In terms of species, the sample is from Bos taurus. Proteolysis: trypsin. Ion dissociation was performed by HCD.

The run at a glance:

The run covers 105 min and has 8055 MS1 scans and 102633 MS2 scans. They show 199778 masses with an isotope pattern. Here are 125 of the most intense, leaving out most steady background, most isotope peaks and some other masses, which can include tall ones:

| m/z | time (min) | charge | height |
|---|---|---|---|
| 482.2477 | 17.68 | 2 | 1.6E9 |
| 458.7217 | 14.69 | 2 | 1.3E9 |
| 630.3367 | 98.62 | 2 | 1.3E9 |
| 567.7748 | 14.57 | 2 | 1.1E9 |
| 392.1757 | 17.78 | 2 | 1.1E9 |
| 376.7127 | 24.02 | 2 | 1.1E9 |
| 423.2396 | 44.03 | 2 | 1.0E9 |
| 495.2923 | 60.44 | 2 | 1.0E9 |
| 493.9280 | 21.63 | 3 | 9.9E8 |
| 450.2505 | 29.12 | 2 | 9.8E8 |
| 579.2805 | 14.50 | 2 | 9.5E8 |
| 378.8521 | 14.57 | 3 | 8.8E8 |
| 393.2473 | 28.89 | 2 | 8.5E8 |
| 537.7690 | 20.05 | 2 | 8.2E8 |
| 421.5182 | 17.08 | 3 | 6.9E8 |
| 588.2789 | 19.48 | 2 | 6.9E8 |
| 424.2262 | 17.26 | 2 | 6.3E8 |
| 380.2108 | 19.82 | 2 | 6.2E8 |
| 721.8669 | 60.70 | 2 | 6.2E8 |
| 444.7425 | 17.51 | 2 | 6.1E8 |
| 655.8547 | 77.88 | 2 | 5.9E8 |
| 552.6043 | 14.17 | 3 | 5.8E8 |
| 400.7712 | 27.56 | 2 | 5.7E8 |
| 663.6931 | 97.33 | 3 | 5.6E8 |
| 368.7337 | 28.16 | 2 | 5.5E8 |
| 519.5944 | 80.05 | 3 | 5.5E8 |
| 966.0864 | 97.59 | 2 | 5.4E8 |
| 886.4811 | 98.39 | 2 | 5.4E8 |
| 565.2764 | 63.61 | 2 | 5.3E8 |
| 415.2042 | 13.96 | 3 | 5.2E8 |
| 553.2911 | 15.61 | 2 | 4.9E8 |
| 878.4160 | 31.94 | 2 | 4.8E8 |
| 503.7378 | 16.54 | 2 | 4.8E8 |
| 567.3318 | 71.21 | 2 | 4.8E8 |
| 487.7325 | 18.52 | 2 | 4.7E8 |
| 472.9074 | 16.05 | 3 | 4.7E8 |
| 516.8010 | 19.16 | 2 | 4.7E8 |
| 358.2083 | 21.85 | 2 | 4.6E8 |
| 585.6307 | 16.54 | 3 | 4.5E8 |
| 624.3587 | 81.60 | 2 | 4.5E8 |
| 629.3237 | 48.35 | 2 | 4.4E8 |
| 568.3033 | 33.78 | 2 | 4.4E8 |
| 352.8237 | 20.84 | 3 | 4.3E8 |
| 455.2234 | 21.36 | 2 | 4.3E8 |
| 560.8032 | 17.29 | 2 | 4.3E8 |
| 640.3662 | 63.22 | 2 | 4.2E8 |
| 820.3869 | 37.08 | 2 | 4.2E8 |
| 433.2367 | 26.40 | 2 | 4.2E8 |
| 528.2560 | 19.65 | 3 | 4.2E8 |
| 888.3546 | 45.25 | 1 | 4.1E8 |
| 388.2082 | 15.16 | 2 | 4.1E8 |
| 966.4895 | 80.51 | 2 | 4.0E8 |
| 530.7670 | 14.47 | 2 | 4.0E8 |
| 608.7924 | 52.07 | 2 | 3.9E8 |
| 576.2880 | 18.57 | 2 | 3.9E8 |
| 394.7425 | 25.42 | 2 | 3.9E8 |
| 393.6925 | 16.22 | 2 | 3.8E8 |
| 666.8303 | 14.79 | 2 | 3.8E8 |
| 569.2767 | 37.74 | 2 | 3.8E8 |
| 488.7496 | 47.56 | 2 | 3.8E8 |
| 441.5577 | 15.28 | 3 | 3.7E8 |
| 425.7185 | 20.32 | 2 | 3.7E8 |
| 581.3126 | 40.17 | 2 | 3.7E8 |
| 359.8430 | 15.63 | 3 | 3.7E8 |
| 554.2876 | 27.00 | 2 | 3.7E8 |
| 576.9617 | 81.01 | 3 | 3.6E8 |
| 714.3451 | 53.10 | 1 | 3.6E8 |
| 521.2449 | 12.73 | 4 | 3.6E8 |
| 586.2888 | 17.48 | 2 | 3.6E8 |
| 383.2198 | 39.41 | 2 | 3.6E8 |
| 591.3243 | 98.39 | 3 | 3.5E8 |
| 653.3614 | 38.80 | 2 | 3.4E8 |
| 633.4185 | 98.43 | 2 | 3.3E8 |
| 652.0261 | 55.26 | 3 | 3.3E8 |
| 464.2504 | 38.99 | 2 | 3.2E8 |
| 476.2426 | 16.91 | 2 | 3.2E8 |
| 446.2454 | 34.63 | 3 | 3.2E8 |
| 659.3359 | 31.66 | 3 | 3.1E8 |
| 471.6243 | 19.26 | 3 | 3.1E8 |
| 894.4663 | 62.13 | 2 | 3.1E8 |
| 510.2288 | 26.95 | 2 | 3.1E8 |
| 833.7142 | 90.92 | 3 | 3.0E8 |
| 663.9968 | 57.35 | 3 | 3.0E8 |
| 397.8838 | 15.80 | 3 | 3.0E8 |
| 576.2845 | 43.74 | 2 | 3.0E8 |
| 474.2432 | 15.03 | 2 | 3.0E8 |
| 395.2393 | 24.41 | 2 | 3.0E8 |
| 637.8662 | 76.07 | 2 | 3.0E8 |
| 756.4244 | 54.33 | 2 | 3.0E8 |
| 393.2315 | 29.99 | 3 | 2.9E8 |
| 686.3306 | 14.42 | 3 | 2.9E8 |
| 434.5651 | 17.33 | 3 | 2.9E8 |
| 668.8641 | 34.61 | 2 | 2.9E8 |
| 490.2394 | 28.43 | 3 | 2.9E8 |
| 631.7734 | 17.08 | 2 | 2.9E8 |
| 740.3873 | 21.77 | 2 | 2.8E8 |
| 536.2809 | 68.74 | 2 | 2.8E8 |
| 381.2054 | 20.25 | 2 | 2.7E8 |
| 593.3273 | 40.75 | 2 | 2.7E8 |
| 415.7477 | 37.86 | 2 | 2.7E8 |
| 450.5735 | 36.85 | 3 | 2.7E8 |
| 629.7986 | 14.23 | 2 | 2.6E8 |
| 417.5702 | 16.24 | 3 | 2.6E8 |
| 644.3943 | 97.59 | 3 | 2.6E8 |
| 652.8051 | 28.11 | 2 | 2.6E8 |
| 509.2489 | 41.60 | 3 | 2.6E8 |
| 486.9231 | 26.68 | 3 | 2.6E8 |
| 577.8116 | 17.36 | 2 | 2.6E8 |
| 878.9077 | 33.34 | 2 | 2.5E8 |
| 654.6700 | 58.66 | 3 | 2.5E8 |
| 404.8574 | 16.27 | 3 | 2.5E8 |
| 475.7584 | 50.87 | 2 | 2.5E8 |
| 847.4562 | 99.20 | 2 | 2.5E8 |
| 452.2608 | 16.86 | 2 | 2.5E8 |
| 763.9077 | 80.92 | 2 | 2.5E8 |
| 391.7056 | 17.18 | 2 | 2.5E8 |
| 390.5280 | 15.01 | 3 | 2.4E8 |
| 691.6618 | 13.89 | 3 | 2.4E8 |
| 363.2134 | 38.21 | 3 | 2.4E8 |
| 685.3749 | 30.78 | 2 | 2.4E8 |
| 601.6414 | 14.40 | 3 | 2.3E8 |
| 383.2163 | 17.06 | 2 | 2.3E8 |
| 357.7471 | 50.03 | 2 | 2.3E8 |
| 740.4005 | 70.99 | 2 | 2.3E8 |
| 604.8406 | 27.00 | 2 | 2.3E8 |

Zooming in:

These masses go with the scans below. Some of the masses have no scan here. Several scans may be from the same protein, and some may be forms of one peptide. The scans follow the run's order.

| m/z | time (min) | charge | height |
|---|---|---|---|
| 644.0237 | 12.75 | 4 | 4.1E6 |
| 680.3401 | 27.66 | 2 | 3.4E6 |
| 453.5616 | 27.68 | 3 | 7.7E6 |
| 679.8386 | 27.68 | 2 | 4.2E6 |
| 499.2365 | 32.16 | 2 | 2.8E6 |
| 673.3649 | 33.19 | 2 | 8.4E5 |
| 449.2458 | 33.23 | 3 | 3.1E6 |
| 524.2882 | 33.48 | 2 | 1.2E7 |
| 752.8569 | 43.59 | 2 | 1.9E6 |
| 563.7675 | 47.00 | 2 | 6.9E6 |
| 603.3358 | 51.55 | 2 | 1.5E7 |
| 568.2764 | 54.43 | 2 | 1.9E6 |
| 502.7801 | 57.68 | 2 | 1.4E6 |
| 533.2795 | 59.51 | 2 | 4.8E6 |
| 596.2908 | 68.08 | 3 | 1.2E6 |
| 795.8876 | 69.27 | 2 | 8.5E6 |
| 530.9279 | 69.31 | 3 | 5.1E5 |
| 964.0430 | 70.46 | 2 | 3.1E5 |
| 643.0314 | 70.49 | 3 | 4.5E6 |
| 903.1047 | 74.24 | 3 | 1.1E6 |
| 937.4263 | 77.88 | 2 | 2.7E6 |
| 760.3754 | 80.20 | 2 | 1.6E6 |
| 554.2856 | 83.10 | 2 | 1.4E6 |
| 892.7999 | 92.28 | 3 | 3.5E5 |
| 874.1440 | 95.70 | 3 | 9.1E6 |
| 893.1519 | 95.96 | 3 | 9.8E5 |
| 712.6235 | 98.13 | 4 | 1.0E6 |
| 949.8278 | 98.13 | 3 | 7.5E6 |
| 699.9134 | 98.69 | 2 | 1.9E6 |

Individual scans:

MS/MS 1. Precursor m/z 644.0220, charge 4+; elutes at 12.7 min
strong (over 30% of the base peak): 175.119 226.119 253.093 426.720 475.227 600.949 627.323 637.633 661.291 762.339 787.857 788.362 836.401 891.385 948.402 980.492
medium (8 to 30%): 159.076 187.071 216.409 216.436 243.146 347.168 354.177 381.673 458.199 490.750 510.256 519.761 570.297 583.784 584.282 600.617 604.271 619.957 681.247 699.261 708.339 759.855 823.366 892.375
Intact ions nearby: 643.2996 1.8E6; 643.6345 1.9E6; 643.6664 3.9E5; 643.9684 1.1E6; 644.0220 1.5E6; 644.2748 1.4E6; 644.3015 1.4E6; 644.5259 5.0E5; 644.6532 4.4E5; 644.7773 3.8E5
Top hit: DHSETETQTEEHTEQEKEEEK 60%
Protein: Optineurin (OPTN, Q3ZC32), if the peptide is right
Peak identities: 823.366 [y(13)++], 253.093 [b(2)], 699.261 [b(6)], 681.247 [b(6)-H2O]

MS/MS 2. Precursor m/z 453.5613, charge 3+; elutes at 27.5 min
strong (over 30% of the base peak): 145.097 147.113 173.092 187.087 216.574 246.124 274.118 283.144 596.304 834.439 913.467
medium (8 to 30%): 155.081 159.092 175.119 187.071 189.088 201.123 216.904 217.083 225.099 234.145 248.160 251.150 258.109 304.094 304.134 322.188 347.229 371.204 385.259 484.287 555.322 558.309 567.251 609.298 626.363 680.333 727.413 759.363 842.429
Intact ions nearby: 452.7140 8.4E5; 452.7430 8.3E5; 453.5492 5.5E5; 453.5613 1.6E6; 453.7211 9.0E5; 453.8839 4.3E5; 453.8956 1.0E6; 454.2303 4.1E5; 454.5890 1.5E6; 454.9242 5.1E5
Top hit: SWTAADTAAHISK 99%
Protein: MHC class I antigen (BoLA, Q8SNI8)
Peak identities: 147.113 [y(1)], 234.145 [y(2)], 347.229 [y(3)], 484.287 [y(4)], 555.322 [y(5)], 626.363 [y(6)], 727.413 [y(7)], 842.429 [y(8)], 913.467 [y(9)], 274.118 [b(2)], 246.124 [a(2)], 258.109 [AAD internal], 322.188 [AHI internal], 159.092 [Imm-W]

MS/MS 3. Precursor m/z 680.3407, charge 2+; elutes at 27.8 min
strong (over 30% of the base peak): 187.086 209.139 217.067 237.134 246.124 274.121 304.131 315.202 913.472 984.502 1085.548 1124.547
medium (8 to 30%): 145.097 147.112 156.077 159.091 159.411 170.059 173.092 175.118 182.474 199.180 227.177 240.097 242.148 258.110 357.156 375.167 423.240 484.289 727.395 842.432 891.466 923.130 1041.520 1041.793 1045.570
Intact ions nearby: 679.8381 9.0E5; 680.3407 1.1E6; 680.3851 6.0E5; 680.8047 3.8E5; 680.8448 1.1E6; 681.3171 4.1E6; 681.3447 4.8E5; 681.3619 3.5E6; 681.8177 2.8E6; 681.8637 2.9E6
Top hit: SWTAADTAAHISK at M+1 99%
Protein: MHC class I antigen (BoLA, Q8SNI8)
Peak identities: 147.112 [y(1)], 484.289 [y(4)], 842.432 [y(8)], 913.472 [y(9)], 984.502 [y(10)], 1085.548 [y(11)], 274.121 [b(2)], 375.167 [b(3)], 357.156 [b(3)-H2O], 246.124 [a(2)], 258.110 [AAD internal], 159.091 [Imm-W]

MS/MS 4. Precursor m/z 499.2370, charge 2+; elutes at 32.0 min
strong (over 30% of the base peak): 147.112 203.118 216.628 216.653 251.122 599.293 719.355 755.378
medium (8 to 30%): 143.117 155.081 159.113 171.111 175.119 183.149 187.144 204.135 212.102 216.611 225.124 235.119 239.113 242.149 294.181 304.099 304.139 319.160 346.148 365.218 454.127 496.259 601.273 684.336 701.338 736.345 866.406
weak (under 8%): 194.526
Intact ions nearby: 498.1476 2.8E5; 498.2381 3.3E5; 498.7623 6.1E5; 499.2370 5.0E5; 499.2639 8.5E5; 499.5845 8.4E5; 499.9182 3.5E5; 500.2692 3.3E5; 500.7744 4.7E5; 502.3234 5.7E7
Top hit: no reliable match

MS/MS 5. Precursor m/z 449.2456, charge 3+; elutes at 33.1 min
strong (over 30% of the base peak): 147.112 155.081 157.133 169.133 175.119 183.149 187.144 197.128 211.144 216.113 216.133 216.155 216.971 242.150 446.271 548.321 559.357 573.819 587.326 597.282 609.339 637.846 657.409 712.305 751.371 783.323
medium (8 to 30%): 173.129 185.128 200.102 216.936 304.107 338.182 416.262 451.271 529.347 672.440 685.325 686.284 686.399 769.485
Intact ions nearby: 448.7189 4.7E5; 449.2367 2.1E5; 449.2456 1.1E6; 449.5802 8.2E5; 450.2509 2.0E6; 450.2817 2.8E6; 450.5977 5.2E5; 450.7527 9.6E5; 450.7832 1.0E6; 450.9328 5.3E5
Top hit: AGAAERELPLYR 99%
Protein: phosphopyruvate hydratase (ENO2, A6QR19)
Peak identities: 175.119 [y(1)], 338.182 [y(2)], 451.271 [y(3)], 548.321 [y(4)], 573.819 [y(9)++], 609.339 [y(10)++], 637.846 [y(11)++], 200.102 [b(3)], 685.325 [b(7)]

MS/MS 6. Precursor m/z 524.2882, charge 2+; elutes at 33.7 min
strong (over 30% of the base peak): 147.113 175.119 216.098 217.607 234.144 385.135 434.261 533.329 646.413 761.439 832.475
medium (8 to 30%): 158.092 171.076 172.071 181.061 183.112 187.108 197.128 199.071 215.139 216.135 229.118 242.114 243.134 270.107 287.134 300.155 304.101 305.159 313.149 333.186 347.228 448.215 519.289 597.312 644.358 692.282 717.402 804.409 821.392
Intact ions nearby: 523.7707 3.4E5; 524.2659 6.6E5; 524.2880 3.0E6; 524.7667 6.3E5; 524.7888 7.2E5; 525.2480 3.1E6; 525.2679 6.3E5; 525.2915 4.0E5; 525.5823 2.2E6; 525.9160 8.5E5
Top hit: TNADLVSLSK 99%
Protein: Uncharacterized protein (LOC782391, G3N1E7)
Peak identities: 147.113 [y(1)], 234.144 [y(2)], 347.228 [y(3)], 434.261 [y(4)], 533.329 [y(5)], 646.413 [y(6)], 761.439 [y(7)], 832.475 [y(8)], 216.098 [b(2)], 287.134 [b(3)], 216.135 [y(2)-H2O], 199.071 [b(2)-NH3], 270.107 [b(3)-NH3], 385.135 [b(4)-NH3], 187.108 [VS internal], 229.118 [DL internal], 300.155 [ADL internal]

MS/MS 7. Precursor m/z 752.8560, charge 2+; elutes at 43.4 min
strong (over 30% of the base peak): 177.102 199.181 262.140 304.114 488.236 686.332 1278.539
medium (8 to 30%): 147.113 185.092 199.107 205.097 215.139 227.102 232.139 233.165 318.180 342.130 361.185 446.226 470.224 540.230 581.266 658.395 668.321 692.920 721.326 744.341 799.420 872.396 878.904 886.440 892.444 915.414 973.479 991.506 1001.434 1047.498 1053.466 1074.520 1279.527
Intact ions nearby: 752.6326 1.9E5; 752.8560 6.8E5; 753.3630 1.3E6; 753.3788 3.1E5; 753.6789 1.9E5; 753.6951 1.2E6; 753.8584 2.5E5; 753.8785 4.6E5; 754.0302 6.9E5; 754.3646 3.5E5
Top hit: LLGGYEQYGYEGR 99%
Protein: MHC class I antigen (BoLA, Q8SNI8)
Peak identities: 232.139 [y(2)], 361.185 [y(3)], 581.266 [y(5)], 744.341 [y(6)], 872.396 [y(7)], 1001.434 [y(8)], 1278.539 [y(11)], 199.181 [a(2)]

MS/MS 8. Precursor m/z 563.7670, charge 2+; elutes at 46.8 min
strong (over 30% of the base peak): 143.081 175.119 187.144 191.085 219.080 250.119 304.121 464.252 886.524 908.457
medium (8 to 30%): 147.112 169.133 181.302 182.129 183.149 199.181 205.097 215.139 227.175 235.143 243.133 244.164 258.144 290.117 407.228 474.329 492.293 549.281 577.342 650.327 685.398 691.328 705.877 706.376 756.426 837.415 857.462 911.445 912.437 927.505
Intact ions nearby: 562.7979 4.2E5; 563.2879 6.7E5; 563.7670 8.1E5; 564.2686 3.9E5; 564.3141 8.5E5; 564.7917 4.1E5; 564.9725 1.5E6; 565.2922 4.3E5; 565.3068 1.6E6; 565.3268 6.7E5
Top hit: SMAMELGPYK 99%
Protein: Uncharacterized protein (LOC782391, G3N1E7)
Peak identities: 147.112 [y(1)], 407.228 [y(3)], 464.252 [y(4)], 577.342 [y(5)], 706.376 [y(6)], 837.415 [y(7)], 908.457 [y(8)], 219.080 [b(2)], 290.117 [b(3)], 191.085 [a(2)]

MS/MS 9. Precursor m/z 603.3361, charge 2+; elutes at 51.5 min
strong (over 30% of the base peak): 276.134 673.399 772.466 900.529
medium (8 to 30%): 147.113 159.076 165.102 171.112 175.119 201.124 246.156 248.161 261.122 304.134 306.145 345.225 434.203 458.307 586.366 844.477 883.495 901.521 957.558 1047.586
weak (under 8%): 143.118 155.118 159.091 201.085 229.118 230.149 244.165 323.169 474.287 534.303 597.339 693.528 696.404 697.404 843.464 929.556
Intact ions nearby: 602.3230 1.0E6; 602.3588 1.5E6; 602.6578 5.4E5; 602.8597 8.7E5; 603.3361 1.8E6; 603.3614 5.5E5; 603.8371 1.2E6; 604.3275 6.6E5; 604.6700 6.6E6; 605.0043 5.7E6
Top hit: SAFQVSQIVAR 99%
Protein: Uncharacterized protein (LOC782391, G3N1E7)
Peak identities: 175.119 [y(1)], 246.156 [y(2)], 345.225 [y(3)], 458.307 [y(4)], 586.366 [y(5)], 673.399 [y(6)], 772.466 [y(7)], 900.529 [y(8)], 1047.586 [y(9)], 159.076 [b(2)], 306.145 [b(3)], 434.203 [b(4)], 883.495 [y(8)-NH3], 143.118 [VA-CO internal], 171.112 [VA internal], 276.134 [FQ internal]

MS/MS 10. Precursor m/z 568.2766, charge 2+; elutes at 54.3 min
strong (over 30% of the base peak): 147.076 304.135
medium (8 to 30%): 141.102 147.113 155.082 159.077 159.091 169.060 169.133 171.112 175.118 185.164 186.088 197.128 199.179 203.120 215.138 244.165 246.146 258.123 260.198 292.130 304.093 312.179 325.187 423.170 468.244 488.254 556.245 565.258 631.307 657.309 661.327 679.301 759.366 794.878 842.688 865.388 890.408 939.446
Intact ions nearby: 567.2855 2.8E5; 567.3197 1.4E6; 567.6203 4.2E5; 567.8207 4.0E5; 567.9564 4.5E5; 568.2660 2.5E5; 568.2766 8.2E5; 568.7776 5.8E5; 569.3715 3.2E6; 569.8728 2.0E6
Top hit: VGDPVYQMVQ 99%
Protein: Mitochondrial amidoxime reducing component 2 (MTARC2, Q1LZH1)
Peak identities: 147.076 [y(1)], 246.146 [y(2)], 468.244 [b(5)], 631.307 [b(6)], 759.366 [b(7)], 890.408 [b(8)], 423.170 [YQM internal]

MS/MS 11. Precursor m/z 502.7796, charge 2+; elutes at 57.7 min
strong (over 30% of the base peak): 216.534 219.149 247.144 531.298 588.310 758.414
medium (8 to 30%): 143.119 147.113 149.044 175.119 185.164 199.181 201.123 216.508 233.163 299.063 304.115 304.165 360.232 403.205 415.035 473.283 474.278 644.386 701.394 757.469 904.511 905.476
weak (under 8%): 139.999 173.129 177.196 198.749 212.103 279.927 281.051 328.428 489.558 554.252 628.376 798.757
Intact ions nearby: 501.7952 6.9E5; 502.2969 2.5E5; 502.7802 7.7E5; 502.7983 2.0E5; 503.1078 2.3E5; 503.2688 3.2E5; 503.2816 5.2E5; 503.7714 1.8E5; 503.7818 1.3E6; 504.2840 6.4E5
Top hit: VFGLDIQGR 99%
Protein: Mitochondrial amidoxime reducing component 2 (MTARC2, Q1LZH1)
Peak identities: 175.119 [y(1)], 473.283 [y(4)], 588.310 [y(5)], 701.394 [y(6)], 758.414 [y(7)], 905.476 [y(8)], 247.144 [b(2)], 304.165 [b(3)], 219.149 [a(2)]

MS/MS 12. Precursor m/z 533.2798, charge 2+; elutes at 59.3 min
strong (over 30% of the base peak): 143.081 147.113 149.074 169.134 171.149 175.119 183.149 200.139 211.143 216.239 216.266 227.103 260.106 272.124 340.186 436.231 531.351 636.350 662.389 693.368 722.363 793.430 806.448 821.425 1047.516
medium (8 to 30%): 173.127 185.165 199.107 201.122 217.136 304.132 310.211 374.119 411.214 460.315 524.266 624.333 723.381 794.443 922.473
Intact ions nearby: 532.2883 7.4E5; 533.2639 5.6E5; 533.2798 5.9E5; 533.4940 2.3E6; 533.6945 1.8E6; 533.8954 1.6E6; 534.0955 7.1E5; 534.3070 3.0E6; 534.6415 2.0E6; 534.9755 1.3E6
Top hit: AAEMMASLLK at M+1 90%
Protein: Kinesin-like protein (KIF5B, A0A3Q1MXL6)
Peak identities: 147.113 [y(1)], 460.315 [y(4)], 531.351 [y(5)], 662.389 [y(6)], 793.430 [y(7)], 922.473 [y(8)], 143.081 [b(2)], 272.124 [b(3)], 524.266 [p-NH3++]

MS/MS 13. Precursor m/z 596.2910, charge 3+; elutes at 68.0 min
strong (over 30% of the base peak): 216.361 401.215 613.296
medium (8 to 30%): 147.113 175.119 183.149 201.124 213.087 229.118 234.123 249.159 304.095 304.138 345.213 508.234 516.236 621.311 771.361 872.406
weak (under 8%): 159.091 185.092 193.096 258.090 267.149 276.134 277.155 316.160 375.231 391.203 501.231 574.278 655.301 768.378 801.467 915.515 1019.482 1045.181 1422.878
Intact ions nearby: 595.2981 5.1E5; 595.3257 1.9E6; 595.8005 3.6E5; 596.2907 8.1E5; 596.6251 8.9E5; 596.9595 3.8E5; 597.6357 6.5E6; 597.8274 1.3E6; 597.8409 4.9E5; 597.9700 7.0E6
Top hit: LPC[Carbamidomethyl]IHFFTGTPDPER 98%
Protein: Secernin-3 (SCRN3, Q17QS0)
Peak identities: 175.119 [y(1)], 401.215 [y(3)], 516.236 [y(4)], 613.296 [y(5)], 771.361 [y(7)], 872.406 [y(8)], 1019.482 [y(9)], 621.311 [b(5)], 768.378 [b(6)], 501.231 [y(9)-H2O++], 183.149 [a(2)], 185.092 [PD-CO internal], 213.087 [PD internal], 258.090 [PC[Carbamidomethyl] internal], 508.234 [PC[Carbamidomethyl]IH internal], 655.301 [PC[Carbamidomethyl]IHF internal]

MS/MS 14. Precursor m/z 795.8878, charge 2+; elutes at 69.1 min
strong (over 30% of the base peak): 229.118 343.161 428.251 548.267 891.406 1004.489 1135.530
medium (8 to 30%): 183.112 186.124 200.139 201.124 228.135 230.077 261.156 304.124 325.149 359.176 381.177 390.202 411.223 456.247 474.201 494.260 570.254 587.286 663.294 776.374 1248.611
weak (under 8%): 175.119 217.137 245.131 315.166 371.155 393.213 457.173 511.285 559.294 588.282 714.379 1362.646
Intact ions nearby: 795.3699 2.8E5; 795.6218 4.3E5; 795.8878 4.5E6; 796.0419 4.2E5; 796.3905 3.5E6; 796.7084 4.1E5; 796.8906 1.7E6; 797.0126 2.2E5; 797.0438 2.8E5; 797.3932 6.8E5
Top hit: LDNLMLDLDGTENK 99%
Protein: phosphopyruvate hydratase (ENO2, A6QR19)
Peak identities: 261.156 [y(2)], 390.202 [y(3)], 548.267 [y(5)], 663.294 [y(6)], 776.374 [y(7)], 891.406 [y(8)], 1004.489 [y(9)], 1135.530 [y(10)], 1248.611 [y(11)], 1362.646 [y(12)], 229.118 [b(2)], 343.161 [b(3)], 456.247 [b(4)], 587.286 [b(5)], 325.149 [b(3)-H2O], 570.254 [b(5)-NH3], 201.124 [a(2)], 315.166 [a(3)], 428.251 [a(4)], 559.294 [a(5)], 200.139 [NL-CO internal], 217.137 [LM-CO internal], 228.135 [NL internal], 230.077 [DN internal], 245.131 [LM internal], 359.176 [NLM internal], 474.201 [DNLM internal]

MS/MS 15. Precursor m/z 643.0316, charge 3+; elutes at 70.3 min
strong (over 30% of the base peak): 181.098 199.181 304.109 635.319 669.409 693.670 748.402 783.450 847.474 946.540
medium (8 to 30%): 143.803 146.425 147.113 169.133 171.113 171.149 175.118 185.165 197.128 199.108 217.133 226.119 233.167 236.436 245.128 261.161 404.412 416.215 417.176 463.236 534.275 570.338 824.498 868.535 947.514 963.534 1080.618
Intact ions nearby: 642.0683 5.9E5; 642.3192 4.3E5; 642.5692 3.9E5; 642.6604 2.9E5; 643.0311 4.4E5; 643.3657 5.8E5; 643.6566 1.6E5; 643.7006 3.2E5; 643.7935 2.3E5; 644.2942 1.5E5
Top hit: IRVNSVNPTVVLTAMGQK 99%
Protein: Uncharacterized protein (LOC782391, G3N1E7)
Peak identities: 147.113 [y(1)], 463.236 [y(4)], 534.275 [y(5)], 635.319 [y(6)], 748.402 [y(7)], 847.474 [y(8)], 946.540 [y(9)], 570.338 [b(5)], 669.409 [b(6)], 783.450 [b(7)], 1080.618 [b(10)], 963.534 [b(9)-H2O], 171.113 [PT-CO internal], 181.098 [PT-H2O internal], 199.108 [PT internal]

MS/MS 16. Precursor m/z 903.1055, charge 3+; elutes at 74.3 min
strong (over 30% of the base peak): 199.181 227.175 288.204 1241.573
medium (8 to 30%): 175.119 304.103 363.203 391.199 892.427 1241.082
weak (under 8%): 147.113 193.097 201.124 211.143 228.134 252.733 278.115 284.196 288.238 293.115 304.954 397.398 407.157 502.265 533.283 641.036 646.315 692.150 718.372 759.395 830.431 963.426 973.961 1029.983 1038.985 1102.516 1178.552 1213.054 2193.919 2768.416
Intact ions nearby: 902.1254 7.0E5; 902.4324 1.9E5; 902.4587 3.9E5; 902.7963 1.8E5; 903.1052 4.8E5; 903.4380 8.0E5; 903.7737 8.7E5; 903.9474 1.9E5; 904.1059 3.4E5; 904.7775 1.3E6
Top hit: LLGGYEQYGYEGRDYLALNEDLR 60% or LLGGYEQYGYEGRDYIALNEDLR 30%
The sequence fits with Ile and with Leu.
Protein: MHC class I antigen (BoLA, Q8SNI8)
Peak identities for the first candidate: 175.119 [y(1)], 288.204 [y(2)], 646.315 [y(5)], 759.395 [y(6)], 830.431 [y(7)], 892.427 [y(15)++], 973.961 [y(16)++], 1102.516 [y(18)++], 1241.082 [y(21)++], 227.175 [b(2)], 284.196 [b(3)], 199.181 [a(2)], 228.134 [LN internal], 278.115 [GGY internal], 293.115 [YE internal], 391.199 [LGGY internal], 407.157 [GGYE internal], 1241.573 [y(21)++ iso1]

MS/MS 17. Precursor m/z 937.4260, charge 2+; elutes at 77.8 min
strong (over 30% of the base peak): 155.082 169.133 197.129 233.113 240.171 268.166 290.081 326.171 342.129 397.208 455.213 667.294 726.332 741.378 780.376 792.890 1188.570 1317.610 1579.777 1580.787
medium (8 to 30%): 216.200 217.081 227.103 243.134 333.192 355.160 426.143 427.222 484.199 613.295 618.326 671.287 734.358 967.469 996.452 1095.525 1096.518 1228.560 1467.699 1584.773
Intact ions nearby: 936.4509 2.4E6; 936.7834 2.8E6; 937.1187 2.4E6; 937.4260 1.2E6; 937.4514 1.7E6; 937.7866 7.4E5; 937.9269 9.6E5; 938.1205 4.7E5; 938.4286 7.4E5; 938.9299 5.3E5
Top hit: EC[Carbamidomethyl]PGIEPVC[Carbamidomethyl]VDLGDWK 90%
Protein: Uncharacterized protein (LOC782391, G3N1E7)
Peak identities: 333.192 [y(2)], 618.326 [y(5)], 1188.570 [y(10)], 1317.610 [y(11)], 1584.773 [y(14)], 792.890 [y(14)++], 290.081 [b(2)], 426.143 [b(4)-H2O], 268.166 [PGI internal], 326.171 [EPV internal], 397.208 [PGIE internal]

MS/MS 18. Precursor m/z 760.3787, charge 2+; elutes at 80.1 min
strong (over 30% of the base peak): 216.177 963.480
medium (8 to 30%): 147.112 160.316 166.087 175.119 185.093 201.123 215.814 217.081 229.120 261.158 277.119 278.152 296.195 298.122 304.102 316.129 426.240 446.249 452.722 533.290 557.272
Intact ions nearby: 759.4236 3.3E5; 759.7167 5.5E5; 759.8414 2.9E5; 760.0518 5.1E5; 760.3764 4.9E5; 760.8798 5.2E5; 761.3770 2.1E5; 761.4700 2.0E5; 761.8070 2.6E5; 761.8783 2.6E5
Top hit: MPSLQPVVMC[Carbamidomethyl]VMK 85%
Protein: Negative elongation factor complex member B (NELFB, G5E5S2)
Peak identities: 147.112 [y(1)], 278.152 [y(2)], 963.480 [y(8)], 316.129 [b(3)], 557.272 [b(5)], 298.122 [b(3)-H2O], 296.195 [PVV internal]

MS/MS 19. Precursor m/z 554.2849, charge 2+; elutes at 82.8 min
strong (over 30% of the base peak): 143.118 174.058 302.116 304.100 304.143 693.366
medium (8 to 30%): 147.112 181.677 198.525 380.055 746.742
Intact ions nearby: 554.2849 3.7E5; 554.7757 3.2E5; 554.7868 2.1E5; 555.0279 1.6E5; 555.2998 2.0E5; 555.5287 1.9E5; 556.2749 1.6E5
Top hit: [Acetyl]-MQLNFSGLR 90%
Protein: Uncharacterized protein (LOC782391, G3N1E7)
Peak identities: 693.366 [y(6)], 174.058 [b(1)], 302.116 [b(2)]

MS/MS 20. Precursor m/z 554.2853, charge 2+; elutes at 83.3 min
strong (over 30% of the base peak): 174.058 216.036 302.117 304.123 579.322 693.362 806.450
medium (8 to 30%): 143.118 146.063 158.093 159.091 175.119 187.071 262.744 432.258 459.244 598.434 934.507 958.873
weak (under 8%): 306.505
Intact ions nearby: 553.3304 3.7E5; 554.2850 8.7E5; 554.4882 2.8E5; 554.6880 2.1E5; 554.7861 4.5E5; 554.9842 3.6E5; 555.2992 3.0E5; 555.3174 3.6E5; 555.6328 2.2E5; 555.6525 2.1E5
The same precursor as scan 19. Recurring here: scan 19's b(1), b(2) and y(6).
Top hit: [Acetyl]-MQLNFSGLR 99%
Protein: Uncharacterized protein (LOC782391, G3N1E7)
Peak identities: 175.119 [y(1)], 432.258 [y(4)], 579.322 [y(5)], 693.362 [y(6)], 806.450 [y(7)], 934.507 [y(8)], 174.058 [b(1)], 302.117 [b(2)], 158.093 [y(1)-NH3], 459.244 [y(8)-NH3++], 146.063 [a(1)]

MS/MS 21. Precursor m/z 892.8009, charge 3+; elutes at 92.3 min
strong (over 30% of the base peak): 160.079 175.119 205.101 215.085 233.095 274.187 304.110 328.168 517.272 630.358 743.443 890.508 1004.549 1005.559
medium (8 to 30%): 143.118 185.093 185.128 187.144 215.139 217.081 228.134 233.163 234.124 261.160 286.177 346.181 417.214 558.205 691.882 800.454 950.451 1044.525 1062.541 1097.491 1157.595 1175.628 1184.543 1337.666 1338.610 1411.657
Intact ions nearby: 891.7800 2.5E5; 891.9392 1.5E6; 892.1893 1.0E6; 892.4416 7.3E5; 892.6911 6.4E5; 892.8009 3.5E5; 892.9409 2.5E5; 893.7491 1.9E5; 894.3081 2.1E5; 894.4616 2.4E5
Top hit: KFDLESASAILPSSALEDPELGSLGK at M+2 55%
Protein: Rab11 family-interacting protein 5 (RAB11FIP5, E1BNE5), if the peptide is right
Peak identities: 800.454 [y(8)], 1044.525 [y(10)], 1157.595 [y(11)], 1062.541 [b(10)], 1175.628 [b(11)]

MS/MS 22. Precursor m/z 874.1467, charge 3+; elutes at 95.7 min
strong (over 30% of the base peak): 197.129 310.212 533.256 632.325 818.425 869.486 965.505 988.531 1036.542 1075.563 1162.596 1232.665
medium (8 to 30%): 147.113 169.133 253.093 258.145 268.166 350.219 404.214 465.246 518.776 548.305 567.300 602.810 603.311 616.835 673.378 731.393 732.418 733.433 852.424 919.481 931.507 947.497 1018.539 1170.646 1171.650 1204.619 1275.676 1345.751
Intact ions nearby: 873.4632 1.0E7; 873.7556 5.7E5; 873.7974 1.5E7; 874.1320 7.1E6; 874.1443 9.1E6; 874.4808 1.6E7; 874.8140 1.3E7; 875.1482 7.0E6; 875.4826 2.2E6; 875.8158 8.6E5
Top hit: AVDHINTTIAPVLISSGLSVVEQEK 99%
Protein: phosphopyruvate hydratase (ENO2, A6QR19)
Peak identities: 147.113 [y(1)], 404.214 [y(3)], 533.256 [y(4)], 632.325 [y(5)], 731.393 [y(6)], 818.425 [y(7)], 931.507 [y(8)], 988.531 [y(9)], 1075.563 [y(10)], 1162.596 [y(11)], 1275.676 [y(12)], 852.424 [b(8)], 965.505 [b(9)], 1036.542 [b(10)], 518.776 [b(10)++], 567.300 [b(11)++], 1232.665 [b(12)], 616.835 [b(12)++], 1345.751 [b(13)], 673.378 [b(13)++], 947.497 [b(9)-H2O], 1018.539 [b(10)-H2O], 258.145 [a(3)], 169.133 [PV-CO internal], 197.129 [PV internal], 253.093 [DH internal], 268.166 [APV internal], 310.212 [PVL internal], 465.246 [VDHI internal]

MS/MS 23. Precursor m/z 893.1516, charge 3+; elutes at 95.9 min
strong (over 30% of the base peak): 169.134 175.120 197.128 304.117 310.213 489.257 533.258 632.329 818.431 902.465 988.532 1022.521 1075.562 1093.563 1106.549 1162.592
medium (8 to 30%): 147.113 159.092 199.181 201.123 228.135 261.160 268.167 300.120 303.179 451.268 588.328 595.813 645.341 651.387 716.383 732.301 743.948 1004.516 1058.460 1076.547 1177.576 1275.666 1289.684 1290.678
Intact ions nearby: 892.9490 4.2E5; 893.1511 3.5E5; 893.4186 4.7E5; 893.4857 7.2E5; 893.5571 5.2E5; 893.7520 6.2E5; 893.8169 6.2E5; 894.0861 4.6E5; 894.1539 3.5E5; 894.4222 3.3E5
Top hit: AVDH[Carbamidomethyl]INTTIAPVLISSGLSVVEQEK 25% or [Carbamidomethyl]-AVDHINTTIAPVLISSGLSVVEQEK 15%
Positional isomers that this scan does not fully resolve.
Protein: phosphopyruvate hydratase (ENO2, A6QR19), if the peptide is right
Peak identities for the first candidate: 147.113 [y(1)], 533.258 [y(4)], 632.329 [y(5)], 818.431 [y(7)], 988.532 [y(9)], 1075.562 [y(10)], 1162.592 [y(11)], 1275.666 [y(12)], 1022.521 [b(9)], 1093.563 [b(10)], 595.813 [b(11)++], 1289.684 [b(12)], 645.341 [b(12)++], 1004.516 [b(9)-H2O], 1076.547 [b(10)-NH3], 169.134 [PV-CO internal], 197.128 [PV internal], 201.123 [IS internal], 228.135 [IN internal], 268.167 [APV internal], 310.213 [PVL internal], 1290.678 [b(12) iso1]

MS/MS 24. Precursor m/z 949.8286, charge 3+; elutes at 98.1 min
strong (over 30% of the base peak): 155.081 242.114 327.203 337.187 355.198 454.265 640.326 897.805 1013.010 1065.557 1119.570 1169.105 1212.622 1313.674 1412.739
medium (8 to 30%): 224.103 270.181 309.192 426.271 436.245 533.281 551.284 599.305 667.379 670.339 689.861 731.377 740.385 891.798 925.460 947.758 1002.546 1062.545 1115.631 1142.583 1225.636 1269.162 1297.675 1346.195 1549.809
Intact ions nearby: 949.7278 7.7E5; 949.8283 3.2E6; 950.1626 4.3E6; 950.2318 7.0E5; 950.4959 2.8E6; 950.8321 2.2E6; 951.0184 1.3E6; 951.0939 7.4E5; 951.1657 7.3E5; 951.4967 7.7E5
Top hit: GVPGSIVNVSSMVAHVTFPNLAAYSTTK 99%
Protein: Uncharacterized protein (LOC782391, G3N1E7)
Peak identities: 436.245 [y(4)], 599.305 [y(5)], 670.339 [y(6)], 1065.557 [y(10)], 533.281 [y(10)++], 1212.622 [y(11)], 1313.674 [y(12)], 1412.739 [y(13)], 1549.809 [y(14)], 1013.010 [y(19)++], 1062.545 [y(20)++], 1119.570 [y(21)++], 1169.105 [y(22)++], 1225.636 [y(23)++], 1269.162 [y(24)++], 1297.675 [y(25)++], 1346.195 [y(26)++], 897.805 [y(26)+++], 155.081 [PG internal], 224.103 [PGS-H2O internal], 242.114 [PGS internal], 327.203 [IVN internal], 355.198 [PGSI internal], 426.271 [IVNV internal], 454.265 [PGSIV internal]

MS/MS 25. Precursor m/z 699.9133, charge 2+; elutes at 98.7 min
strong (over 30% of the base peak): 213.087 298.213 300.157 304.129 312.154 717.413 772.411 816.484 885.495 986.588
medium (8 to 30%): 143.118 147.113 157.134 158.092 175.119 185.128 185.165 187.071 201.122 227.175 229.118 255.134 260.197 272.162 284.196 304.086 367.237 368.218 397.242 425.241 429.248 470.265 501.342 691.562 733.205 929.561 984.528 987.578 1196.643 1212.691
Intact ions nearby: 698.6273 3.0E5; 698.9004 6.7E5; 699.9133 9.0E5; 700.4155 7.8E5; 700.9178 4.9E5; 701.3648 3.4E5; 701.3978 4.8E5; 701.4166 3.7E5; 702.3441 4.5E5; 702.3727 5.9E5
Top hit: ADLLGIVSELQLK 99%
Protein: Optineurin (OPTN, Q3ZC32)
Peak identities: 147.113 [y(1)], 260.197 [y(2)], 501.342 [y(4)], 717.413 [y(6)], 816.484 [y(7)], 929.561 [y(8)], 986.588 [y(9)], 187.071 [b(2)], 300.157 [b(3)], 470.265 [b(5)], 272.162 [a(3)], 284.196 [LLG internal]

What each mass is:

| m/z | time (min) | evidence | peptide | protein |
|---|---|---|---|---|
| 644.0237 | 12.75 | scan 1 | DHSETETQTEEHTEQEKEEEK (uncertain) | OPTN, if the peptide is right |
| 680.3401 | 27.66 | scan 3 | SWTAADTAAHISK at M+1 | BoLA |
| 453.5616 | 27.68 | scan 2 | SWTAADTAAHISK | BoLA |
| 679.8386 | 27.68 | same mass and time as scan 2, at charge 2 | SWTAADTAAHISK | BoLA |
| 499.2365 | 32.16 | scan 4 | not assigned | - |
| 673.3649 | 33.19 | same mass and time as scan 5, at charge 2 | AGAAERELPLYR | ENO2 |
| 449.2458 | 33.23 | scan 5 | AGAAERELPLYR | ENO2 |
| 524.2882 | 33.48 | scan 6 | TNADLVSLSK | Uncharacterized protein (G3N1E7) |
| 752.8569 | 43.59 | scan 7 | LLGGYEQYGYEGR | BoLA |
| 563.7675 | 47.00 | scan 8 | SMAMELGPYK | Uncharacterized protein (G3N1E7) |
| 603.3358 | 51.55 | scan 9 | SAFQVSQIVAR | Uncharacterized protein (G3N1E7) |
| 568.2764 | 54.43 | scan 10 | VGDPVYQMVQ | MTARC2 |
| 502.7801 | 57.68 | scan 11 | VFGLDIQGR | MTARC2 |
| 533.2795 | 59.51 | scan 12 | AAEMMASLLK at M+1 | KIF5B |
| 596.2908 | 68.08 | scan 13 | LPC[Carbamidomethyl]IHFFTGTPDPER | SCRN3 |
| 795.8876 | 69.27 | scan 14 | LDNLMLDLDGTENK | ENO2 |
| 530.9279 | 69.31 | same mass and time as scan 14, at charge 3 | LDNLMLDLDGTENK | ENO2 |
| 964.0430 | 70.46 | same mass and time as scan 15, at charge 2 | IRVNSVNPTVVLTAMGQK | Uncharacterized protein (G3N1E7) |
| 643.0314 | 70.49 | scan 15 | IRVNSVNPTVVLTAMGQK | Uncharacterized protein (G3N1E7) |
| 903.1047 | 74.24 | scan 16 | LLGGYEQYGYEGRDYLALNEDLR (I or L uncertain) | BoLA |
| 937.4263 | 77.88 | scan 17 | EC[Carbamidomethyl]PGIEPVC[Carbamidomethyl]VDLGDWK | Uncharacterized protein (G3N1E7) |
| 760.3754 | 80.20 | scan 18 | MPSLQPVVMC[Carbamidomethyl]VMK | NELFB |
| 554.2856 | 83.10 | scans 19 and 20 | [Acetyl]-MQLNFSGLR | Uncharacterized protein (G3N1E7) |
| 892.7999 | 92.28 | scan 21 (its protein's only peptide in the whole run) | KFDLESASAILPSSALEDPELGSLGK at M+2 (uncertain) | RAB11FIP5, if the peptide is right (rests on one peptide) |
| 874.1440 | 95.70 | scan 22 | AVDHINTTIAPVLISSGLSVVEQEK | ENO2 |
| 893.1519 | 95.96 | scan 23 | AVDH[Carbamidomethyl]INTTIAPVLISSGLSVVEQEK (only a guess) | ENO2, if the peptide is right |
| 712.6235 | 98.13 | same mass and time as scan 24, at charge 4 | GVPGSIVNVSSMVAHVTFPNLAAYSTTK | Uncharacterized protein (G3N1E7) |
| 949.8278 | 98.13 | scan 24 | GVPGSIVNVSSMVAHVTFPNLAAYSTTK | Uncharacterized protein (G3N1E7) |
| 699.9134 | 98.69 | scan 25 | ADLLGIVSELQLK | OPTN |

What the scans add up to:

- Scans 2, 3, 7 and 16: 3 peptides of MHC class I antigen (BoLA, Q8SNI8). These scans cover residues 130-165 of its 360 residues.
- Scans 5, 14 and 22: 3 peptides of phosphopyruvate hydratase (ENO2, A6QR19). These scans cover residues 65-103 and 121-132 of its 434 residues. Scan 23 may belong here too.
- Scans 6, 8, 9, 15, 17, 19, 20 and 24: 7 peptides of Uncharacterized protein (LOC782391, G3N1E7). These scans cover residues 1-9, 40-65, 110-120, 126-153 and 162-189 of its 244 residues.
- Scans 10 and 11: 2 peptides of Mitochondrial amidoxime reducing component 2 (MTARC2, Q1LZH1). These scans cover residues 150-158 and 327-336 of its 336 residues.